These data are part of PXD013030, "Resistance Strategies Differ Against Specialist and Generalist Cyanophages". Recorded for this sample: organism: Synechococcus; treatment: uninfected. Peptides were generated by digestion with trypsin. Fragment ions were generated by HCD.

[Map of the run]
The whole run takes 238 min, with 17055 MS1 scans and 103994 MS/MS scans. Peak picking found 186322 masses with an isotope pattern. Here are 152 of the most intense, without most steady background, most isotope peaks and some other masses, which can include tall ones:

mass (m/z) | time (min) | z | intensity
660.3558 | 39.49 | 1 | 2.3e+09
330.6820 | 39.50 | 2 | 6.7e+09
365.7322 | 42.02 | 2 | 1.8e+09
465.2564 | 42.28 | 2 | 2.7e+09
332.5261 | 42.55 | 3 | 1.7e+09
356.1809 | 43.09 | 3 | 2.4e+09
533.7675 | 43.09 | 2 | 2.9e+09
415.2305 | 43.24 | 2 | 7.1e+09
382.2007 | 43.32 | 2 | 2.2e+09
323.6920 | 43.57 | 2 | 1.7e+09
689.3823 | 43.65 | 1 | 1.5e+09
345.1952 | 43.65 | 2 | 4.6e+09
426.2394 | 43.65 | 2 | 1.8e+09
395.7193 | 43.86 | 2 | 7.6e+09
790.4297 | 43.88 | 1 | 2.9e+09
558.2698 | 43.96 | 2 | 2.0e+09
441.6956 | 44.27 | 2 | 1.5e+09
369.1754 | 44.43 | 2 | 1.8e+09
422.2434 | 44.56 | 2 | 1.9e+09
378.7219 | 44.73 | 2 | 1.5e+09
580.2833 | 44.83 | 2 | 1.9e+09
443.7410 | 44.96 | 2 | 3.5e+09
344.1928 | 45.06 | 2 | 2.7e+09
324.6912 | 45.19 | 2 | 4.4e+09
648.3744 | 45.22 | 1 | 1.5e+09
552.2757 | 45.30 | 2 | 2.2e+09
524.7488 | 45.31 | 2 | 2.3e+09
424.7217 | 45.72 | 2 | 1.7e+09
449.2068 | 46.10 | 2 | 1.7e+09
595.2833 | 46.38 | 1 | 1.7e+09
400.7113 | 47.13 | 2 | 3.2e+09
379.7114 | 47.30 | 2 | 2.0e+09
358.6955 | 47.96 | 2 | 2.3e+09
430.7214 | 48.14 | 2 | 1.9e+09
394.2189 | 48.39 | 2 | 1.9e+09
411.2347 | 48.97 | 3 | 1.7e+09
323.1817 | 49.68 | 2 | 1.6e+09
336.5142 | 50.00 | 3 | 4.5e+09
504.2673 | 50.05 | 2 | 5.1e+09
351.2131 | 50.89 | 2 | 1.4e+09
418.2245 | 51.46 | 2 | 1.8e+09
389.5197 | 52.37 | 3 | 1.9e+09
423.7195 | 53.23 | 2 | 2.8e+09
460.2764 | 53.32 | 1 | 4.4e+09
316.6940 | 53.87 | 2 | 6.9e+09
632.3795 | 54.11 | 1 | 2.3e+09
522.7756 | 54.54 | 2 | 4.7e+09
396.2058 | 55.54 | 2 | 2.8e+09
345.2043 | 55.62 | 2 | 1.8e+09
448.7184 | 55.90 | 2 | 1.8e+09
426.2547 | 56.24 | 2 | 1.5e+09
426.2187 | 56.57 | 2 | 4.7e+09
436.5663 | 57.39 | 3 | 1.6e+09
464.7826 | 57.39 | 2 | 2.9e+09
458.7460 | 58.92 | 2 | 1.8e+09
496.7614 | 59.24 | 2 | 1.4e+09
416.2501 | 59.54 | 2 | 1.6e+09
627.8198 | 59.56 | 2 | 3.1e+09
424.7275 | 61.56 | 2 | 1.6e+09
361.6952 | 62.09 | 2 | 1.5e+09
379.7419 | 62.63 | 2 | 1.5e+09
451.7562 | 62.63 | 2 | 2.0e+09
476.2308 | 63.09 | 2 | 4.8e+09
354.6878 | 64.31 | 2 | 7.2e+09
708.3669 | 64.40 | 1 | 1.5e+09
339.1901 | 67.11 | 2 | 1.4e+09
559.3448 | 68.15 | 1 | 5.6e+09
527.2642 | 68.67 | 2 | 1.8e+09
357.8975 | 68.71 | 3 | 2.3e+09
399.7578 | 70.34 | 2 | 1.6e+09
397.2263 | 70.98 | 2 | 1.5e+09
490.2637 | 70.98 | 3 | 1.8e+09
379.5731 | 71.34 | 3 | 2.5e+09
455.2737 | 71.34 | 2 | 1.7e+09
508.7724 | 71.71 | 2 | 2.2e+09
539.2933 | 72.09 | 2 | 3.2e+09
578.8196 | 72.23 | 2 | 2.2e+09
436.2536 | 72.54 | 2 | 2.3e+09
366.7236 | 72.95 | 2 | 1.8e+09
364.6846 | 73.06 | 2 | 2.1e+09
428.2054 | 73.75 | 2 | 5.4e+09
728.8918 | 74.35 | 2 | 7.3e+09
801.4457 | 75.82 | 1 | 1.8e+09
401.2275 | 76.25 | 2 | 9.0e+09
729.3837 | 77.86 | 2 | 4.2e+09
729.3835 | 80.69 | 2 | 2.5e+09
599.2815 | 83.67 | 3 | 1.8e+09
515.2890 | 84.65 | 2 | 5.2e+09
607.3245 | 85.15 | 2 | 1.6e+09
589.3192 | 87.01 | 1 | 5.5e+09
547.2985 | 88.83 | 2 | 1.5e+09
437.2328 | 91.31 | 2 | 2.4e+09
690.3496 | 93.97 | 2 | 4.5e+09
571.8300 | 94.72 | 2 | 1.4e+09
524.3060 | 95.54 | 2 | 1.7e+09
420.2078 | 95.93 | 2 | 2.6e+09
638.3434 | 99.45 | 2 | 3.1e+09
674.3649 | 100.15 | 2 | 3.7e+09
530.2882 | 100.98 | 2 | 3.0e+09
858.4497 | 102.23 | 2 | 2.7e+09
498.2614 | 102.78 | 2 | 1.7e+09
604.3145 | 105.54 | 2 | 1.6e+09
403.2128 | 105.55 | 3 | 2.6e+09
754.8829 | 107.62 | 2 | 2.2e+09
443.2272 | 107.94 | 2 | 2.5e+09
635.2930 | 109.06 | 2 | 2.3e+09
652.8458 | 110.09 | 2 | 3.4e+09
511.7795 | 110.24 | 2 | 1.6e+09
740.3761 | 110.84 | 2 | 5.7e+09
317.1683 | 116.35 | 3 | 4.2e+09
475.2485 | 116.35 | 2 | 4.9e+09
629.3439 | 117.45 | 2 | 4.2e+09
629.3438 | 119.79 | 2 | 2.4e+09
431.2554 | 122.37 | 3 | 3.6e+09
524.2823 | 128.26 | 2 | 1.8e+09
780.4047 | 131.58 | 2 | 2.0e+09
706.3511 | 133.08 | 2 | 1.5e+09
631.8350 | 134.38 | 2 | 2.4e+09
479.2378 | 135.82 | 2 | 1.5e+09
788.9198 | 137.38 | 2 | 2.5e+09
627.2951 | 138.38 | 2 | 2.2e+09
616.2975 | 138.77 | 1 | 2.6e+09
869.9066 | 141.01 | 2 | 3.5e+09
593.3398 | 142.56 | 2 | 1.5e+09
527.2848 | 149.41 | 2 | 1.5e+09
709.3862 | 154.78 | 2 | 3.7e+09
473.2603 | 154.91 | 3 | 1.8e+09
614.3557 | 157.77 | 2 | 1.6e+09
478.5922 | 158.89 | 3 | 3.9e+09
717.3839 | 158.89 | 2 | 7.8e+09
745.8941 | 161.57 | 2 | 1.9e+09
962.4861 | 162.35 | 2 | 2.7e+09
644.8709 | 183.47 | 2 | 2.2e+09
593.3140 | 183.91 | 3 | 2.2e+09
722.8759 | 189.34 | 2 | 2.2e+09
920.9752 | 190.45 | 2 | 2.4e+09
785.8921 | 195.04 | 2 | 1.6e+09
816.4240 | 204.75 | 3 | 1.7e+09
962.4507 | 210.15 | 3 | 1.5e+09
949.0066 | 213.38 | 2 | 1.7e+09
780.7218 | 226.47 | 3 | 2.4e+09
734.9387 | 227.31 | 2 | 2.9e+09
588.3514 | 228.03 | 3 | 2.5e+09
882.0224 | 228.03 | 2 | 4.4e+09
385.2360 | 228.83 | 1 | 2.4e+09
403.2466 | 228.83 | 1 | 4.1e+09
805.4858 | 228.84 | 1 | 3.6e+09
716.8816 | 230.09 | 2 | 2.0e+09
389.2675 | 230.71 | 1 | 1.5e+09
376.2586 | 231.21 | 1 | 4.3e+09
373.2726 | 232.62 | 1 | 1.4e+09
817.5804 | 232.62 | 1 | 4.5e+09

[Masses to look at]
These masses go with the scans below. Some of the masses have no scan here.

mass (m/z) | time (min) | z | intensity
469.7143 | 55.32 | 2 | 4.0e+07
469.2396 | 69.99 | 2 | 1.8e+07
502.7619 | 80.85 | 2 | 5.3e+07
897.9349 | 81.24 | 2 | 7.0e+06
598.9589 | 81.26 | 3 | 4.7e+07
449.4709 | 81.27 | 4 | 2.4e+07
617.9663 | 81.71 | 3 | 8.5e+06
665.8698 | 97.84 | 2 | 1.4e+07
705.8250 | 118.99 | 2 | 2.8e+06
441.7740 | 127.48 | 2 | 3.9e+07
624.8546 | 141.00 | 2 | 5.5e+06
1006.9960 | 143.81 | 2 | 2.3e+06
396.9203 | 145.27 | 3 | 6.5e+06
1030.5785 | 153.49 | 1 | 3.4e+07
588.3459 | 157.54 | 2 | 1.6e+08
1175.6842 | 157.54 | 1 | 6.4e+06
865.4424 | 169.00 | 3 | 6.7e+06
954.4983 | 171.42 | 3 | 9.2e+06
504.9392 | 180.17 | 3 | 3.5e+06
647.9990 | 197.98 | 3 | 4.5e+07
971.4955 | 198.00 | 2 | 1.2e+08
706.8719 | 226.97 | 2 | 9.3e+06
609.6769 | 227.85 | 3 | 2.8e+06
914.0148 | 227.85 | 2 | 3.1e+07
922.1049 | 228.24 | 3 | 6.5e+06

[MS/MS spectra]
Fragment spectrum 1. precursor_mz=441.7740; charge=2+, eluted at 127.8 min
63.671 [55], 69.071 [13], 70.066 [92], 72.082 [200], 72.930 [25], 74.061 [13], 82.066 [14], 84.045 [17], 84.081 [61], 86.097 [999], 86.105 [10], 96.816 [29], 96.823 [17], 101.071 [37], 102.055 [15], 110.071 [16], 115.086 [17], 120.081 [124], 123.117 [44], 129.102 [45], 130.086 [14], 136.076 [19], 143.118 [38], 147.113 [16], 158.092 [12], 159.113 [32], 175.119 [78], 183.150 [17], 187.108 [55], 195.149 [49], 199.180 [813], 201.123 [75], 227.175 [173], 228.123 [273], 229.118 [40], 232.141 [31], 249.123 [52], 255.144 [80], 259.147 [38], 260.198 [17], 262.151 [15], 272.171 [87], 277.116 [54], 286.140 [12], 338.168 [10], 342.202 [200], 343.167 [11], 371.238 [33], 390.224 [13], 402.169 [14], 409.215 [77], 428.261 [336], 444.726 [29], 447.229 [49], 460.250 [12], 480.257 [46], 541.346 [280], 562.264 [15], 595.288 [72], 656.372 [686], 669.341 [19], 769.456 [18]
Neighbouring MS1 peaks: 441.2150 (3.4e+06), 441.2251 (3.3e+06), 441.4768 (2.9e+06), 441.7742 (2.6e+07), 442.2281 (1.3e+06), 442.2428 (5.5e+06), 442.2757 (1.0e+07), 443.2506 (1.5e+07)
ID: LIDIGVPR - 99%
Ions assigned: {"y1": 175.12, "y2": 272.17, "y3": 371.24, "y4": 428.26, "y5": 541.35, "y6": 656.37, "y7": 769.46, "b2": 227.18, "b3": 342.20, "y1-NH3": 158.09, "y2-NH3": 255.14, "a2": 199.18, "int(ID-CO)": 201.12, "int(ID)": 229.12, "int(DIG)": 286.14, "imm. P": 70.07, "imm. V": 72.08, "imm. L/I": 86.10}

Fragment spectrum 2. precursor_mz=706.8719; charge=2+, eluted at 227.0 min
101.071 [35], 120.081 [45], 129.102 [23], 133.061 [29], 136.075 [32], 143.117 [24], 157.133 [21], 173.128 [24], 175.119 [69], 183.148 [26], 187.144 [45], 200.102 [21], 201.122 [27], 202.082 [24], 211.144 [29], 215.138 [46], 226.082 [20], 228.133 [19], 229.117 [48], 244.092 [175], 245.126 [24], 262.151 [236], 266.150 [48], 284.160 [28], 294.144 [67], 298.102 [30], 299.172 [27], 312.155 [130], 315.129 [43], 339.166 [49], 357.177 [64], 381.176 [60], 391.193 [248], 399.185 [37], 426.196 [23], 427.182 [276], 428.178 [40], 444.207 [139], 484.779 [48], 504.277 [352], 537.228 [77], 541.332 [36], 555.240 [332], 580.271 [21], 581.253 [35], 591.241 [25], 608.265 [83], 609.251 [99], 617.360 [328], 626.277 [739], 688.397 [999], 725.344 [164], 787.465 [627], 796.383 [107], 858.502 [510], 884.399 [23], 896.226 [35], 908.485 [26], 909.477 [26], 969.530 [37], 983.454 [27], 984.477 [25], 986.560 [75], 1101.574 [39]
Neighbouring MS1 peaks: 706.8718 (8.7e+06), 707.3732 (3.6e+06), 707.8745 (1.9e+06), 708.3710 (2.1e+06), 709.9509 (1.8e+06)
ID: [-17.0265]-QSLDQAVALLESR - 99%
Ions assigned: {"y1": 175.12, "y2": 262.15, "y3": 391.19, "y4": 504.28, "y5": 617.36, "y6": 688.40, "y7": 787.47, "y8": 858.50, "y9": 986.56, "b3": 312.16, "b4": 427.18, "b5": 555.24, "b6": 626.28, "b7": 725.34, "b8": 796.38, "y2-NH3": 245.13, "y9-NH3": 969.53, "y9-H2O^2": 484.78, "b3-H2O": 294.14, "b5-H2O": 537.23, "b6-H2O": 608.27, "b6-NH3": 609.25, "a3": 284.16, "a4": 399.19, "int(SL-CO)": 173.13, "int(QA)": 200.10, "int(SL)": 201.12, "int(LD)": 229.12, "int(DQ)": 244.09, "int(QAV)": 299.17, "int(DQA)": 315.13, "int(LDQ)": 357.18, "int(SLDQ)": 444.21, "imm. Q": 101.07}

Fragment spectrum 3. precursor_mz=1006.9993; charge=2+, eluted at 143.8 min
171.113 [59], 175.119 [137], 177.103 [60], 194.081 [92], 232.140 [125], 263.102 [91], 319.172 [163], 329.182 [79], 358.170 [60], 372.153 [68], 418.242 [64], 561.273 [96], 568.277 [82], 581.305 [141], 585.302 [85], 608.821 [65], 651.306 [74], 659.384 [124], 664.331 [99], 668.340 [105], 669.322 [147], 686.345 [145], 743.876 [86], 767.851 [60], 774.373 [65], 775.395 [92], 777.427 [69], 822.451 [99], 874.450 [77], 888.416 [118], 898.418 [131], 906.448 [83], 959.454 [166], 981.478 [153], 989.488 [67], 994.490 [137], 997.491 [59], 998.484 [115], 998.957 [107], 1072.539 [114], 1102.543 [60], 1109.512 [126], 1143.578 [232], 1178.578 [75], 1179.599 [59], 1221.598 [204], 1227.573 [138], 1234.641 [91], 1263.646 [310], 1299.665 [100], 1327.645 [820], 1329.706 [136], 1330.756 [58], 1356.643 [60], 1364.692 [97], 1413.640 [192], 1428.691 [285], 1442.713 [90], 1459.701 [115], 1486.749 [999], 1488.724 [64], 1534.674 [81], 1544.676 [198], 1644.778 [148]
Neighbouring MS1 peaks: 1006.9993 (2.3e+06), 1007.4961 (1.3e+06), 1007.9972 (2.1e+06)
ID: AGQTNLTPQFM[+15.9949]QVYVSGR - 99%
Ions assigned: {"y1": 175.12, "y2": 232.14, "y3": 319.17, "y4": 418.24, "y5": 581.31, "y9": 1102.54, "y11": 1327.65, "y11^2": 664.33, "y12": 1428.69, "b4": 358.17, "b6": 585.30, "b7": 686.35, "y11-CH4SO": 1263.65, "y12-CH4SO": 1364.69, "b6-NH3": 568.28, "b7-H2O": 668.34, "b7-NH3": 669.32, "precursor-NH3^2": 998.48, "int(TNL)": 329.18}
Further peaks fit a co-eluting peptide: NAEGVMGEGYTMTIGGSQGR (2+, m/z 1007.95): b4 372.15, y6 561.27, y9 906.45, y12 1227.57, y14 1413.64, y15 1544.68

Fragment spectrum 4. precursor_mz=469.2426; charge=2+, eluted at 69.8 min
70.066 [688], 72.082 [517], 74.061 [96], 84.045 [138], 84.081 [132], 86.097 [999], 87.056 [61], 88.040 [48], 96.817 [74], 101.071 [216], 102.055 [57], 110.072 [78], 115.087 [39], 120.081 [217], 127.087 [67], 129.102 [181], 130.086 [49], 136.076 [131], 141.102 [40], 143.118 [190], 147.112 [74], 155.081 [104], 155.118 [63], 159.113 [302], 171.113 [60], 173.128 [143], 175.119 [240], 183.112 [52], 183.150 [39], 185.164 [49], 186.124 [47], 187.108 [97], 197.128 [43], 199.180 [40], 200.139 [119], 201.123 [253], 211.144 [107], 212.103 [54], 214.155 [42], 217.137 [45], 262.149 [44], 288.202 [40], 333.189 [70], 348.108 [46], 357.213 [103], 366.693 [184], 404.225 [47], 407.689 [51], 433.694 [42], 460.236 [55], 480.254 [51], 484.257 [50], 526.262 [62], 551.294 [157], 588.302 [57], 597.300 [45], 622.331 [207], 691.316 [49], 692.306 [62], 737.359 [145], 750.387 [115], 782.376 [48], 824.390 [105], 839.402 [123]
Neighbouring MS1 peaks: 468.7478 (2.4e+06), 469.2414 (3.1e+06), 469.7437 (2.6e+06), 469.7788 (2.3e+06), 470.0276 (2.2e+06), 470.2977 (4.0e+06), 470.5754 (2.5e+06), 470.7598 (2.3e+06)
ID: LSDAFQTR - 99%
Ions assigned: {"y1": 175.12, "y3": 404.23, "y4": 551.29, "y5": 622.33, "y6": 737.36, "y7": 824.39, "b2": 201.12, "b2-H2O": 183.11, "a2": 173.13, "precursor-H2O^2": 460.24, "imm. T": 74.06, "imm. Q-NH3": 84.05, "imm. L/I": 86.10, "imm. D": 88.04, "imm. Q": 101.07, "imm. F": 120.08}

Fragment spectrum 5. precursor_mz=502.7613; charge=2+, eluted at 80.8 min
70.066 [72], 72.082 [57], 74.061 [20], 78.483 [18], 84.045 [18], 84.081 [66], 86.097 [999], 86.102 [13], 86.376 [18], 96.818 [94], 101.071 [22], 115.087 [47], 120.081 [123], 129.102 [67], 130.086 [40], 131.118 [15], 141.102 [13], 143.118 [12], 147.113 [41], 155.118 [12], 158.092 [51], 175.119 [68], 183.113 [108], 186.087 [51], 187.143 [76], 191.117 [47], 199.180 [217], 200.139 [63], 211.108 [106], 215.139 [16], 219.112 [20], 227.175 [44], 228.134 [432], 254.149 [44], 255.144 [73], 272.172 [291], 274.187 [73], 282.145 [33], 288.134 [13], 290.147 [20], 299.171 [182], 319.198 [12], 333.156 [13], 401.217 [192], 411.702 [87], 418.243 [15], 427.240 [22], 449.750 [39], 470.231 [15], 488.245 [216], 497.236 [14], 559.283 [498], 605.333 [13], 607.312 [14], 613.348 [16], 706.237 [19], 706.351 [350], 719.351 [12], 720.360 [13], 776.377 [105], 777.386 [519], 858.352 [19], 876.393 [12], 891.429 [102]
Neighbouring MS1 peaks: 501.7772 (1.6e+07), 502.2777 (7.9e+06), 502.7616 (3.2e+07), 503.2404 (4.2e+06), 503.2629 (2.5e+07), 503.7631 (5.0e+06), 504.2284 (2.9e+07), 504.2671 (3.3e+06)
ID: LNAFASEPR - 99%
Ions assigned: {"y1": 175.12, "y2": 272.17, "y3": 401.22, "y4": 488.25, "y5": 559.28, "y6": 706.35, "y7": 777.39, "y8": 891.43, "b2": 228.13, "b3": 299.17, "y1-NH3": 158.09, "y2-NH3": 255.14, "y4-H2O": 470.23, "b2-NH3": 211.11, "b3-NH3": 282.15, "a2": 200.14, "int(NA)": 186.09, "int(AF-CO)": 191.12, "int(AF)": 219.11, "int(AFA)": 290.15, "int(NAF)": 333.16, "imm. P": 70.07, "imm. E-H2O": 84.05, "imm. L/I": 86.10, "imm. F": 120.08}

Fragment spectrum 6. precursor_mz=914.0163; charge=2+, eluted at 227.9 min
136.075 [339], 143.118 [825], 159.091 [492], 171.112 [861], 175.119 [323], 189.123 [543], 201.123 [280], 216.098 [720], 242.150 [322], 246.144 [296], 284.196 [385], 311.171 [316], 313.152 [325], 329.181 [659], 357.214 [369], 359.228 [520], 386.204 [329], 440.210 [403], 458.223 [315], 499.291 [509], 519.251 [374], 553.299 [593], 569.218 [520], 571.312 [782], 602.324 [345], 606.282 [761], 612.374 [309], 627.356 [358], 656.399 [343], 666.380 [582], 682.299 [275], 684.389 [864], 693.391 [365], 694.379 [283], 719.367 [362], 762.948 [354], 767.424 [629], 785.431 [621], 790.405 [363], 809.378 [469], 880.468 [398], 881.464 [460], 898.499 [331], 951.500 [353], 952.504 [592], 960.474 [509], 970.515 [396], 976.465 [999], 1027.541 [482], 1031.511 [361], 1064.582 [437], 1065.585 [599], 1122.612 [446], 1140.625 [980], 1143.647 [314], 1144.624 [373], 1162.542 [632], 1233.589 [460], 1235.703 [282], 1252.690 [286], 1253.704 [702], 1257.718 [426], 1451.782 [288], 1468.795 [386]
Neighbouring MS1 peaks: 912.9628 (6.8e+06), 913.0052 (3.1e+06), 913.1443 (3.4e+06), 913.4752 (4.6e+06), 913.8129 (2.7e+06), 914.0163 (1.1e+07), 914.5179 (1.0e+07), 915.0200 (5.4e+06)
ID: GLGTELLTGQGILSQIGLG - 99%
Ions assigned: {"y2": 189.12, "y3": 246.14, "y4": 359.23, "b2": 171.11, "b4": 329.18, "b5": 458.22, "b6": 571.31, "b7": 684.39, "b8": 785.43, "b10": 970.52, "b11": 1027.54, "b12": 1140.63, "b13": 1253.70, "b15": 1468.80, "b4-H2O": 311.17, "b5-H2O": 440.21, "b6-H2O": 553.30, "b7-H2O": 666.38, "b8-H2O": 767.42, "b10-H2O": 952.50, "b12-H2O": 1122.61, "b13-H2O": 1235.70, "b15-NH3": 1451.78, "a2": 143.12, "a7": 656.40, "int(LS)": 201.12, "int(SQ)": 216.10, "int(QI)": 242.15, "int(GIL)": 284.20, "int(SQIG)": 386.20}

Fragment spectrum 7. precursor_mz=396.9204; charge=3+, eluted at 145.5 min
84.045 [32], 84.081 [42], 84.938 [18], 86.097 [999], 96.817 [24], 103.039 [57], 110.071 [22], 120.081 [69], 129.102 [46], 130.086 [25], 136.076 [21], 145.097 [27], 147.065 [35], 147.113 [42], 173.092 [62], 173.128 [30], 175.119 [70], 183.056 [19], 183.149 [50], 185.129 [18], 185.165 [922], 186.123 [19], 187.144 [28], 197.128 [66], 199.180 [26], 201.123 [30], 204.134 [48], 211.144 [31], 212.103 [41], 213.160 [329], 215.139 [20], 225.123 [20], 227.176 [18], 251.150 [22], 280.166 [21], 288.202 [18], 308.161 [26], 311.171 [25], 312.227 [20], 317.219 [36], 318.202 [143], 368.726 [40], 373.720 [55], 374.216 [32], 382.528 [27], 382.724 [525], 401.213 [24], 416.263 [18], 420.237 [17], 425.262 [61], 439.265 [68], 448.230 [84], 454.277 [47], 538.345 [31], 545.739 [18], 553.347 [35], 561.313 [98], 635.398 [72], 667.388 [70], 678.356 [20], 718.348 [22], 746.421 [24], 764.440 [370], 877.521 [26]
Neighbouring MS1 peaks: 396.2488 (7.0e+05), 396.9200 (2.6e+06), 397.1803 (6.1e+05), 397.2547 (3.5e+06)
ID: VIVLPNVHIGK - 99%
Ions assigned: {"y1": 147.11, "y2": 204.13, "y3": 317.22, "y4": 454.28, "y5": 553.35, "y6": 667.39, "y7": 764.44, "y7^2": 382.72, "y8": 877.52, "y8^2": 439.27, "b2": 213.16, "b3": 312.23, "y1-H2O": 129.10, "y1-NH3": 130.09, "y2-H2O": 186.12, "a2": 185.17, "int(LP-CO)": 183.15, "int(LP)": 211.14, "int(PN)": 212.10, "int(HI)": 251.15, "int(PNV)": 311.17, "int(PNVH)": 448.23, "int(PNVHI)": 561.31, "imm. K-NH3": 84.08, "imm. L/I": 86.10, "imm. H": 110.07}

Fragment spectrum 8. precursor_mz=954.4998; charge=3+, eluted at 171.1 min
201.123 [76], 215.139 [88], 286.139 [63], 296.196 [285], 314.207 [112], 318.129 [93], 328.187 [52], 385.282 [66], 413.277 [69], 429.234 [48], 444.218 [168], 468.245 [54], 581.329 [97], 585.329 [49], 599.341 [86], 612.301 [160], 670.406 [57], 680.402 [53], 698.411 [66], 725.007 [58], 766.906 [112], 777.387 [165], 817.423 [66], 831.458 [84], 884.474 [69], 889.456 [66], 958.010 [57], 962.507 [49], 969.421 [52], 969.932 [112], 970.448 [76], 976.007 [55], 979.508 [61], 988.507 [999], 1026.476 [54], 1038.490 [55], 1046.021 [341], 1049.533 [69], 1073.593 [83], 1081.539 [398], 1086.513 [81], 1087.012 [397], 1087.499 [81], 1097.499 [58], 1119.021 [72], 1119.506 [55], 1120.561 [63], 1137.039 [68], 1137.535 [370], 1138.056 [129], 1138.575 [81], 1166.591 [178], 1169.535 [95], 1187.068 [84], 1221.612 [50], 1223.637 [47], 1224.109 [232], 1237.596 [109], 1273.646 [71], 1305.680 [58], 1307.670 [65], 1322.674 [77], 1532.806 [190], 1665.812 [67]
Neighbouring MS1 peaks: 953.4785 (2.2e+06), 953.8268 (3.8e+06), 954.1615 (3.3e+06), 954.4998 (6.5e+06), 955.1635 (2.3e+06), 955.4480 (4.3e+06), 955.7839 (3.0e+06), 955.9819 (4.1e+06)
ID: VTLVDGLADPTGSTPLTTASGKPFEAGTR picked at isotope +2 - 99%
Ions assigned: {"y7": 777.39, "y9": 962.51, "y10": 1049.53, "y11": 1120.56, "y12": 1221.61, "y13": 1322.67, "y15": 1532.81, "y15^2": 766.91, "y16^2": 817.42, "y18^2": 889.46, "y20^2": 988.51, "y21^2": 1046.02, "y22^2": 1081.54, "y24^2": 1166.59, "y25^2": 1224.11, "y26^2": 1273.65, "b2": 201.12, "b3": 314.21, "b4": 413.28, "b6": 585.33, "b7": 698.41, "b9": 884.47, "y20-H2O^2": 979.51, "b3-H2O": 296.20, "b7-H2O": 680.40, "a4": 385.28, "int(TL)": 215.14, "int(DGL)": 286.14, "int(LVD)": 328.19, "int(TLVD)": 429.23}

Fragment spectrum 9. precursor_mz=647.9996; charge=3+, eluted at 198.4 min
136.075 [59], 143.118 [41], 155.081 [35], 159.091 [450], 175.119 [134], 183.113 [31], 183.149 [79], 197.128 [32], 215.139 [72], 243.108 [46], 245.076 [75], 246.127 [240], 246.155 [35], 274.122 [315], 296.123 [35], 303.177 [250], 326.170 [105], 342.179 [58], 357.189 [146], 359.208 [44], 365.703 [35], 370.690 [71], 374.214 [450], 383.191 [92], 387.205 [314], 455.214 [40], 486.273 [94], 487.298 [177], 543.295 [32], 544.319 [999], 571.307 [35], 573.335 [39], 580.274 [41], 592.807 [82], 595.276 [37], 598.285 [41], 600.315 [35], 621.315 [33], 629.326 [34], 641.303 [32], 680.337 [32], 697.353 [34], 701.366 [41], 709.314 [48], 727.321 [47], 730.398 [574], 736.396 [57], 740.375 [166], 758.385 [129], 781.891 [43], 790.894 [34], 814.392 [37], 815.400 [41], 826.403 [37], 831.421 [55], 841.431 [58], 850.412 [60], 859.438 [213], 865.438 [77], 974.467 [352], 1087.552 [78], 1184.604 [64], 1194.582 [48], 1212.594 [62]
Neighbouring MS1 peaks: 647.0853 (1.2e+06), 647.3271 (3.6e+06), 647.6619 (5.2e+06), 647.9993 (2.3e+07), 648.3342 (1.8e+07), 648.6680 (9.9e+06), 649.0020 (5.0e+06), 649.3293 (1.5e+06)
ID: C[+57.0215]LIVGGTGPLDEWGIAGAR - 99%
Ions assigned: {"y1": 175.12, "y2": 246.16, "y3": 303.18, "y4": 374.21, "y5": 487.30, "y6": 544.32, "y7": 730.40, "y7^2": 365.70, "y8": 859.44, "y9": 974.47, "y10": 1087.55, "y11": 1184.60, "y11^2": 592.81, "y12^2": 621.32, "b2": 274.12, "b3": 387.21, "b4": 486.27, "b5": 543.30, "b6": 600.32, "b7": 701.37, "b8": 758.39, "b12": 1212.59, "y4-NH3": 357.19, "y8-H2O": 841.43, "b8-H2O": 740.38, "b12-H2O": 1194.58, "a2": 246.13, "a3": 359.21, "int(GP)": 155.08, "int(DE)": 245.08, "int(PLD)": 326.17, "int(GPLD)": 383.19, "int(PLDE)": 455.21, "imm. W": 159.09}

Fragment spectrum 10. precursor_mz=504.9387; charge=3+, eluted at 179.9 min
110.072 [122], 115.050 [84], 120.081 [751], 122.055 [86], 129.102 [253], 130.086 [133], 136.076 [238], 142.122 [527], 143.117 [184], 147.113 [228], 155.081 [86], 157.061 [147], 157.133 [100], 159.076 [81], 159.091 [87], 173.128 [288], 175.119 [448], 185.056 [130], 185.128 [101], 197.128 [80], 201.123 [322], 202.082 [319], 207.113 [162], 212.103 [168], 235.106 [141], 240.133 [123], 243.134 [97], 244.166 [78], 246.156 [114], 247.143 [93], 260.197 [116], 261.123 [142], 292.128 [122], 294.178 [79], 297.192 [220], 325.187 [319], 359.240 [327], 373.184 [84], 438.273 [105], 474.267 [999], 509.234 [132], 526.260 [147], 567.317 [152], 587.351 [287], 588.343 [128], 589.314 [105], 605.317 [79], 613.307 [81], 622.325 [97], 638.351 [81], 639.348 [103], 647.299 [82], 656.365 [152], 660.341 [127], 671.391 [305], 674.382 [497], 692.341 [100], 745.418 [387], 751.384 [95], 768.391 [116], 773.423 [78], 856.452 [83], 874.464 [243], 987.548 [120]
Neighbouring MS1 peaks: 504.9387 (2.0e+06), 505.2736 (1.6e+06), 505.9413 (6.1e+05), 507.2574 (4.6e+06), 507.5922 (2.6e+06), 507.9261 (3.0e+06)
ID: SNPGGLLEASIDIAR - 99%
Ions assigned: {"y1": 175.12, "y2": 246.16, "y3": 359.24, "y4": 474.27, "y5": 587.35, "y5^2": 294.18, "y6": 674.38, "y7": 745.42, "y8": 874.46, "y9": 987.55, "y13^2": 656.37, "b2": 202.08, "b6": 526.26, "b7": 639.35, "b8": 768.39, "y8-H2O": 856.45, "b2-NH3": 185.06, "b6-NH3": 509.23, "b7-NH3": 622.33, "int(PGG)": 212.10, "int(PGGL)": 325.19, "int(PGGLL)": 438.27, "int(PGGLLE)": 567.32}

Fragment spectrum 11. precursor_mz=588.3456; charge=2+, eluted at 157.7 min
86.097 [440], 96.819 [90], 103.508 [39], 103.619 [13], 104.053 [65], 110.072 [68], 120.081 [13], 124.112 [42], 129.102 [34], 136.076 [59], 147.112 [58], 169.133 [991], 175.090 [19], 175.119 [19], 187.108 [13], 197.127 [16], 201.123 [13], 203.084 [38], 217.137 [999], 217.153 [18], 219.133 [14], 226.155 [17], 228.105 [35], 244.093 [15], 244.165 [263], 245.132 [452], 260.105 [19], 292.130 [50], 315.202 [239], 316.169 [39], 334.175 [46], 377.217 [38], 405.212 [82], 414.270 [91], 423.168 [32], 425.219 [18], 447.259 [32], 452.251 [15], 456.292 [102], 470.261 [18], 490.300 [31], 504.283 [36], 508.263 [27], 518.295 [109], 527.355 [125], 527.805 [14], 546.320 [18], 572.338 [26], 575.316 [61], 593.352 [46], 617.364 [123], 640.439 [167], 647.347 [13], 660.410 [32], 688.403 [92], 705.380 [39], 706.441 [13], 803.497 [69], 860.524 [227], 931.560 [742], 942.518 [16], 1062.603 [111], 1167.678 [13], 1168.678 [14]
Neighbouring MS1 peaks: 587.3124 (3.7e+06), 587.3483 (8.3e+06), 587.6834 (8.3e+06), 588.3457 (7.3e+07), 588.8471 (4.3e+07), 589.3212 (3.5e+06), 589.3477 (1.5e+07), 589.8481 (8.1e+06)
ID: LMAGYILVAPK - 99%
Ions assigned: {"y1": 147.11, "y2": 244.17, "y3": 315.20, "y4": 414.27, "y5": 527.36, "y6": 640.44, "y7": 803.50, "y8": 860.52, "y9": 931.56, "y10": 1062.60, "b2": 245.13, "b3": 316.17, "y1-H2O": 129.10, "y2-H2O": 226.16, "a2": 217.14, "int(MA-CO)": 175.09, "int(MA)": 203.08, "int(MAG)": 260.11, "int(AGY)": 292.13, "int(GYI)": 334.18, "int(AGYI)": 405.21, "int(MAGY)": 423.17, "int(GYIL)": 447.26, "imm. L/I": 86.10, "imm. M": 104.05, "imm. Y": 136.08}

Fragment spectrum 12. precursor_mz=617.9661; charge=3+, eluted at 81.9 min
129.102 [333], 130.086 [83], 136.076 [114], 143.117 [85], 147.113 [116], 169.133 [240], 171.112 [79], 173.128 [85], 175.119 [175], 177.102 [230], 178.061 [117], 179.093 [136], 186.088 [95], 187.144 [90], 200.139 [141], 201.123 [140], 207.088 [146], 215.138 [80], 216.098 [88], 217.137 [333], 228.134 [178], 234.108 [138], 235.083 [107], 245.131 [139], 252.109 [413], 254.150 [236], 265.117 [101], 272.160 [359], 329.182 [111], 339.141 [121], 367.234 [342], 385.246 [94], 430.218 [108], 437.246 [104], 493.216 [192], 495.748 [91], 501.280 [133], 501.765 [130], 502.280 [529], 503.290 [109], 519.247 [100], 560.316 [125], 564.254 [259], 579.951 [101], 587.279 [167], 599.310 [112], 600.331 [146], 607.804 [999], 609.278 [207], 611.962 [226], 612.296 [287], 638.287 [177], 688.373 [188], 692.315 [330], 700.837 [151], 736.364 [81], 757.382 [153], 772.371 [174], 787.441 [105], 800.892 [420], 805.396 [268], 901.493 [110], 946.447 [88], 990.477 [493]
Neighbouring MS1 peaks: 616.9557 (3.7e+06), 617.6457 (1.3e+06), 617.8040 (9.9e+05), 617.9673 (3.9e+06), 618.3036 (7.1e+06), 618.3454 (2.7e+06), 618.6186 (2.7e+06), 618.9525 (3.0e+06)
ID: GH[+57.0215]SLADPDELRAEQEK - 30%; or [+57.0215]-GHSLADPDELRAEQEK - 10%; or anything else - 60%
The site of the modification is ambiguous.
Ions assigned, taking the likeliest candidate: {"y1": 147.11, "y7^2": 437.25, "y8^2": 501.77, "y10^2": 607.80, "y12^2": 700.84, "y13^2": 757.38, "y14^2": 800.89, "b2": 252.11, "b3": 339.14, "b6": 638.29, "y1-H2O": 129.10, "y1-NH3": 130.09, "precursor-H2O^3": 611.96, "precursor-NH3^3": 612.30, "int(SLA-H2O)": 254.15, "int(SLA)": 272.16}

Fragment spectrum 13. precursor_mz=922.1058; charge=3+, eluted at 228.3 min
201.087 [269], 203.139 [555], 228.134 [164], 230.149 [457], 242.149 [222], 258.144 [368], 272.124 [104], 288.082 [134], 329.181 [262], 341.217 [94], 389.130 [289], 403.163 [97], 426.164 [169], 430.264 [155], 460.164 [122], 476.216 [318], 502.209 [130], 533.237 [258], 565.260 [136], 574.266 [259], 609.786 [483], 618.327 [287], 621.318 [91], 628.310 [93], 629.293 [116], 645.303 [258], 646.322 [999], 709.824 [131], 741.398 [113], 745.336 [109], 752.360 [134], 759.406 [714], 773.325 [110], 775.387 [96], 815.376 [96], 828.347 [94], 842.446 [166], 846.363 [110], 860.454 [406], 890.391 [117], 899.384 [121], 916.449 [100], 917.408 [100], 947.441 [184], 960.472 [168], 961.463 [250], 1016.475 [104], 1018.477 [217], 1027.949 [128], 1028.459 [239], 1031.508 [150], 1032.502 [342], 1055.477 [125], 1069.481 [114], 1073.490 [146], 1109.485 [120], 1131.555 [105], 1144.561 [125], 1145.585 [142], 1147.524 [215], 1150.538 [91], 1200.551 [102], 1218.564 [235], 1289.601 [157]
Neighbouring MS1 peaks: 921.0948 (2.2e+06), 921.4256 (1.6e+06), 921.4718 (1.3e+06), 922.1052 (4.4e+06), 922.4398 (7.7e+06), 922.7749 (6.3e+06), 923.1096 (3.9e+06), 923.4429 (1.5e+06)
ID: [+57.0215]-TVAM[+15.9949]GLLTGDDAAEAGTYFDYVVGALA - 75%; or anything else - 25%
Ions assigned: {"y2": 203.14, "y5": 430.26, "b2": 258.14, "b3": 329.18, "b4": 476.22, "b5": 533.24, "b6": 646.32, "b7": 759.41, "b8": 860.45, "b10": 1032.50, "b11": 1147.52, "b12": 1218.56, "b13": 1289.60, "b6-H2O": 628.31, "b7-H2O": 741.40, "b8-H2O": 842.45, "b12-H2O": 1200.55, "a2": 230.15, "a6": 618.33, "int(AE)": 201.09, "int(VGA)": 228.13, "int(GAL)": 242.15, "int(AAE)": 272.12, "int(GDD)": 288.08, "int(VGAL)": 341.22, "int(TGDD)": 389.13, "int(YFD)": 426.16}

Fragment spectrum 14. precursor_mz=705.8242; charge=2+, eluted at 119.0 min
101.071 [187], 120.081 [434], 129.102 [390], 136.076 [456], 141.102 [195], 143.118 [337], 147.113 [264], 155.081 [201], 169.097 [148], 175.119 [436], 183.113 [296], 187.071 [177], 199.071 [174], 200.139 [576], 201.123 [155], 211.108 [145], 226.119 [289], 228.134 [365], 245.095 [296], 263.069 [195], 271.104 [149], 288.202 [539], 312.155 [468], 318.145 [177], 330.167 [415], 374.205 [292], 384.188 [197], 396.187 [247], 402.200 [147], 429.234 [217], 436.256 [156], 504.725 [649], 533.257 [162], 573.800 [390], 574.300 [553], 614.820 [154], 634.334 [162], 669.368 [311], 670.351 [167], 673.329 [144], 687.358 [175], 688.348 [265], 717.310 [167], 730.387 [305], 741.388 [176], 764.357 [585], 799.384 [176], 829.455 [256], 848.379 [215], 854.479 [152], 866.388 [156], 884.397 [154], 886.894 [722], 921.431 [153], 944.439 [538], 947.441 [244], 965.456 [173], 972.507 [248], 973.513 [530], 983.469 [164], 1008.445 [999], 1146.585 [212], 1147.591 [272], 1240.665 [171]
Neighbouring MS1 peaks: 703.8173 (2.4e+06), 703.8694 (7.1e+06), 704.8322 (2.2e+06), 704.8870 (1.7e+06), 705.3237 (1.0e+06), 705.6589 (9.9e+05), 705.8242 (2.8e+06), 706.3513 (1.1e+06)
ID: GSSGLPM[+15.9949]PDTEFR picked at isotope +1 - 60%; or anything else - 40%
Ions assigned: {"y1": 175.12, "y6": 764.36, "y8": 1008.45, "y8^2": 504.73, "b5": 402.20, "b4-H2O": 271.10, "b5-H2O": 384.19, "a5": 374.21, "imm. F": 120.08}

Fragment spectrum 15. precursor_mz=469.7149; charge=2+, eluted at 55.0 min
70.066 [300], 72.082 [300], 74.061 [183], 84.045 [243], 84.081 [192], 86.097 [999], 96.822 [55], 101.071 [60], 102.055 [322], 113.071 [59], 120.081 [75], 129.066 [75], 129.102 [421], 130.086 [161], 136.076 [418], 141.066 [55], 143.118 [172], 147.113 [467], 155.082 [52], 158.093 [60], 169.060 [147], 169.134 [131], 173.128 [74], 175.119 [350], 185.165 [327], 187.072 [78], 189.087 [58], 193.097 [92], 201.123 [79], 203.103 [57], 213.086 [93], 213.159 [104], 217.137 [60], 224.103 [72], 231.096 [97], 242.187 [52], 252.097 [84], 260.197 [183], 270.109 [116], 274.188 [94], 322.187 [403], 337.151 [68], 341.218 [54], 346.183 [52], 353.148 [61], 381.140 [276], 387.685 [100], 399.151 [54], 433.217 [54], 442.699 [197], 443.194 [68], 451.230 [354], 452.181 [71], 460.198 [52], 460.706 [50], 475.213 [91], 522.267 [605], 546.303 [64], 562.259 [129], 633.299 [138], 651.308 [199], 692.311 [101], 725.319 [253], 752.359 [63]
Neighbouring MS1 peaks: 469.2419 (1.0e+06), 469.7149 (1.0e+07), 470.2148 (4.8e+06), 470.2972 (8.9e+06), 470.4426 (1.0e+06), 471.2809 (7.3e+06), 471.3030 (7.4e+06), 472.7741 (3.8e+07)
ID: EGTEAEFR - 99%
Ions assigned: {"y1": 175.12, "y2": 322.19, "y3": 451.23, "y4": 522.27, "y5": 651.31, "y6": 752.36, "b2": 187.07, "y1-NH3": 158.09, "y3-H2O": 433.22, "y5-H2O": 633.30, "b2-H2O": 169.06, "b3-H2O": 270.11, "b4-H2O": 399.15, "a1": 102.06, "precursor-H2O^2": 460.71, "imm. T": 74.06, "imm. E-H2O": 84.05, "imm. F": 120.08}

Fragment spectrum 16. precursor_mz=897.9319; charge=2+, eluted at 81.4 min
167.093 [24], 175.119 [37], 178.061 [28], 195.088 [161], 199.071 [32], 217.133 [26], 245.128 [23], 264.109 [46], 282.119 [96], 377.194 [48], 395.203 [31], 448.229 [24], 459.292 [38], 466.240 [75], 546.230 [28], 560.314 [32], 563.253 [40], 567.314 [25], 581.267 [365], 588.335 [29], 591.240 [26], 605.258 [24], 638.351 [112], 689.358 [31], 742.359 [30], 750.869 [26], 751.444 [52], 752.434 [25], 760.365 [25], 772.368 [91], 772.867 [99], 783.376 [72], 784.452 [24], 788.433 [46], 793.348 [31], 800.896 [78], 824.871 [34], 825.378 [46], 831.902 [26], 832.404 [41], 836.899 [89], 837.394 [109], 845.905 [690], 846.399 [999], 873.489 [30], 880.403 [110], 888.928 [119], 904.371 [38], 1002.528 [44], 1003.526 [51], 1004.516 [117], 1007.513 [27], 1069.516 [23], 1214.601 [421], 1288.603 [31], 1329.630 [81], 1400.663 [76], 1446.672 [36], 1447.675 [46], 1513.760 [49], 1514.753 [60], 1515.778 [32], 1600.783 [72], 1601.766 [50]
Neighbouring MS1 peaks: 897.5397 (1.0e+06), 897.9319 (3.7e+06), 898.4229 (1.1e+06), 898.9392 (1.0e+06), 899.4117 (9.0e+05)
ID: GHSLADPDELRAEQEK - 98%
Ions assigned: {"y7": 873.49, "y8": 1002.53, "y10": 1214.60, "y11": 1329.63, "y12": 1400.66, "y13": 1513.76, "y14": 1600.78, "y14^2": 800.90, "b2": 195.09, "b3": 282.12, "b4": 395.20, "b5": 466.24, "b6": 581.27, "b8": 793.35, "b14^2": 760.37, "b3-H2O": 264.11, "b4-H2O": 377.19, "b5-H2O": 448.23, "b6-H2O": 563.25, "b9-H2O": 904.37, "a2": 167.09, "precursor-H2O^2": 888.93, "y8 M+1": 1003.53, "y13 M+1": 1514.75}

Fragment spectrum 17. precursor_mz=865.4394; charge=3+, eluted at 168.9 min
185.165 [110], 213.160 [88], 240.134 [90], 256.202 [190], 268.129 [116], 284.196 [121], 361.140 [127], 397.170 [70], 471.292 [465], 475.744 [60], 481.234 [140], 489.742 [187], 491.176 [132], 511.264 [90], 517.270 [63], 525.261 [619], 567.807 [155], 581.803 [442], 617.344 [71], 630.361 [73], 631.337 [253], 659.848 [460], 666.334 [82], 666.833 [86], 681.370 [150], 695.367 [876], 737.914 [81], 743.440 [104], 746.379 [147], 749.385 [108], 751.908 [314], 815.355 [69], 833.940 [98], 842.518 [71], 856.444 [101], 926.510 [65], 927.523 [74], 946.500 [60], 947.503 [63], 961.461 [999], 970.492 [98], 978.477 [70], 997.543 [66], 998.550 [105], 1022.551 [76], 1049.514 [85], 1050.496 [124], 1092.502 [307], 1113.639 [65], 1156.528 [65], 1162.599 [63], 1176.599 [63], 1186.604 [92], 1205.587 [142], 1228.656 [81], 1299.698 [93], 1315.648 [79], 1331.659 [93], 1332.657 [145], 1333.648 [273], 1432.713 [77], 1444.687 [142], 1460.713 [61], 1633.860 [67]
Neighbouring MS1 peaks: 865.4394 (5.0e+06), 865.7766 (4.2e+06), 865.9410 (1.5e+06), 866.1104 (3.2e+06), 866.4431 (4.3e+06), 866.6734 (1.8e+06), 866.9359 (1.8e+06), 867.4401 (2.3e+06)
ID: LVAYHEAGHALVGALMPDYDPVQK - 99%
Ions assigned: {"y4": 471.29, "y6": 749.39, "y8": 961.46, "y8^2": 481.23, "y9": 1092.50, "y10": 1205.59, "y12": 1333.65, "y13": 1432.71, "b2": 213.16, "b3": 284.20, "b9": 978.48, "b9^2": 489.74, "b10": 1049.51, "b10^2": 525.26, "b11": 1162.60, "b11^2": 581.80, "b12^2": 631.34, "b13^2": 659.85, "b14^2": 695.37, "b15^2": 751.91, "b16": 1633.86, "a2": 185.17, "a3": 256.20, "int(PDYD)": 491.18}

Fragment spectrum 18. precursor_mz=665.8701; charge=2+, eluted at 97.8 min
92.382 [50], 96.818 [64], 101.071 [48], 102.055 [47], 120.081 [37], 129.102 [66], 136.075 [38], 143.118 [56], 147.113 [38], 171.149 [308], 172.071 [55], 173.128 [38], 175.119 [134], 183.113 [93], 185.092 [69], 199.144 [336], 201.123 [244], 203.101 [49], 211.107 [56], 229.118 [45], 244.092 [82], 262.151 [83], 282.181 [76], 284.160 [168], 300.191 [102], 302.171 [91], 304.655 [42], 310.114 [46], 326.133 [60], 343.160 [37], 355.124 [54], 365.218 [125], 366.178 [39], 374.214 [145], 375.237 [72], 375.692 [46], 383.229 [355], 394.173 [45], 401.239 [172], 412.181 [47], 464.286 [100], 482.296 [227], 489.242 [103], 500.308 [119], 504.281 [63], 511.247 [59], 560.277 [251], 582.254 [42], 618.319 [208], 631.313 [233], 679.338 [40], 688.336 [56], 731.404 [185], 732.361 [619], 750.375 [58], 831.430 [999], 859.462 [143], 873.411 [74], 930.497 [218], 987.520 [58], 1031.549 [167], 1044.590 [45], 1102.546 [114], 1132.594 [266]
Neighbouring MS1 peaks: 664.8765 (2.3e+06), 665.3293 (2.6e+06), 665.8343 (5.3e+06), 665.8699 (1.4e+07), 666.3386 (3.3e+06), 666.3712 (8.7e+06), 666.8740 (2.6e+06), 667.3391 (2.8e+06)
ID: no confident match
Seems to contain ions of: EVDQQLNELSR (2+, m/z 665.84): y1 175.12, b2 229.12, y2 262.15, y3 375.24, y4 504.28, y5 618.32, y6 731.40, y7 859.46, y8 987.52, y9 1102.55

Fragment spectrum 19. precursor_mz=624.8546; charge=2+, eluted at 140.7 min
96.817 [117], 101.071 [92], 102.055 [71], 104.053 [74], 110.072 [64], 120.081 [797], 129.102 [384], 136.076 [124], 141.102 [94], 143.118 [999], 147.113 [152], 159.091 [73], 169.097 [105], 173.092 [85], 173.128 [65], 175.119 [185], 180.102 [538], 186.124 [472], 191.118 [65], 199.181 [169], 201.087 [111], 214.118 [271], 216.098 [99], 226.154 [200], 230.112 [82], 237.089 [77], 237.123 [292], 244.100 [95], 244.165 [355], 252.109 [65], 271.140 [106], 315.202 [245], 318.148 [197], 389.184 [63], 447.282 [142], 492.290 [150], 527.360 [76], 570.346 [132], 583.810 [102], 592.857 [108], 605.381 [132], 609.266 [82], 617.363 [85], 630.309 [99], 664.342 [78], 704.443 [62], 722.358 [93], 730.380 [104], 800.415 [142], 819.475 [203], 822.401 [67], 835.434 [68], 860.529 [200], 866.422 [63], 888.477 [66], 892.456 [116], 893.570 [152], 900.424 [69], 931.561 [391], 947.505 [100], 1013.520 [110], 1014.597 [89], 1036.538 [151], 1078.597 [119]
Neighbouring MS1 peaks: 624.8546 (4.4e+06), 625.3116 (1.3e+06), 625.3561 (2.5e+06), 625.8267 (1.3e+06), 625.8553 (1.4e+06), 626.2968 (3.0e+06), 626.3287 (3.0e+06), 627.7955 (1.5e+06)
Relative to scan 11, the neutral mass is about 73.02 Da heavier. Shared peaks include scan 11's y1, y2, y3, y5, y8 and y9. Shifted by that mass: that scan's b2 to 318.15, b3 to 389.18.
ID: [+57.0215]-LM[+15.9949]AGYILVAPK - 85%; or anything else - 15%
Ions assigned: {"y1": 147.11, "y2": 244.17, "y3": 315.20, "y5": 527.36, "y8": 860.53, "y9": 931.56, "y10": 1078.60, "b2": 318.15, "b3": 389.18, "b5": 609.27, "b6": 722.36, "b7": 835.43, "y1-H2O": 129.10, "y2-H2O": 226.15, "y10-CH4SO": 1014.60, "a1": 143.12, "precursor-CH4SO^2": 592.86, "imm. M": 104.05, "imm. Y": 136.08}

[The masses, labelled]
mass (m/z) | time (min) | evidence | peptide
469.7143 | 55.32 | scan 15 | EGTEAEFR
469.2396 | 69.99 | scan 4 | LSDAFQTR
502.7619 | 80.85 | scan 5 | LNAFASEPR
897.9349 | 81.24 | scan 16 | GHSLADPDELRAEQEK
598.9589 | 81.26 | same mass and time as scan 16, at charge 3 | GHSLADPDELRAEQEK
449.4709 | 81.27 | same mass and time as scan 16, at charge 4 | GHSLADPDELRAEQEK
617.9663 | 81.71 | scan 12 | GH[+57.0215]SLADPDELRAEQEK (only a guess)
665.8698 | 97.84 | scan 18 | unknown
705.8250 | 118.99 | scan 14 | GSSGLPM[+15.9949]PDTEFR picked at isotope +1 (uncertain)
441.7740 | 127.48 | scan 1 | LIDIGVPR
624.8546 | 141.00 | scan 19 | [+57.0215]-LM[+15.9949]AGYILVAPK
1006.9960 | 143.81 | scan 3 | AGQTNLTPQFM[+15.9949]QVYVSGR
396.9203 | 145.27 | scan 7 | VIVLPNVHIGK
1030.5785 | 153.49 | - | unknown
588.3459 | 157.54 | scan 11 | LMAGYILVAPK
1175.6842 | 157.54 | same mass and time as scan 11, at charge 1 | LMAGYILVAPK
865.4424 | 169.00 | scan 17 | LVAYHEAGHALVGALMPDYDPVQK
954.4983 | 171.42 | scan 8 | VTLVDGLADPTGSTPLTTASGKPFEAGTR picked at isotope +2
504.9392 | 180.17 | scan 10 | SNPGGLLEASIDIAR
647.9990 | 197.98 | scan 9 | C[+57.0215]LIVGGTGPLDEWGIAGAR
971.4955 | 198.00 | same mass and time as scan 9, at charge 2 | C[+57.0215]LIVGGTGPLDEWGIAGAR
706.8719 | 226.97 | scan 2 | [-17.0265]-QSLDQAVALLESR
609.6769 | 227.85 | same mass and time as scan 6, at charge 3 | GLGTELLTGQGILSQIGLG
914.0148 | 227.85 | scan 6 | GLGTELLTGQGILSQIGLG
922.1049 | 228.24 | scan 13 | [+57.0215]-TVAM[+15.9949]GLLTGDDAAEAGTYFDYVVGALA (uncertain)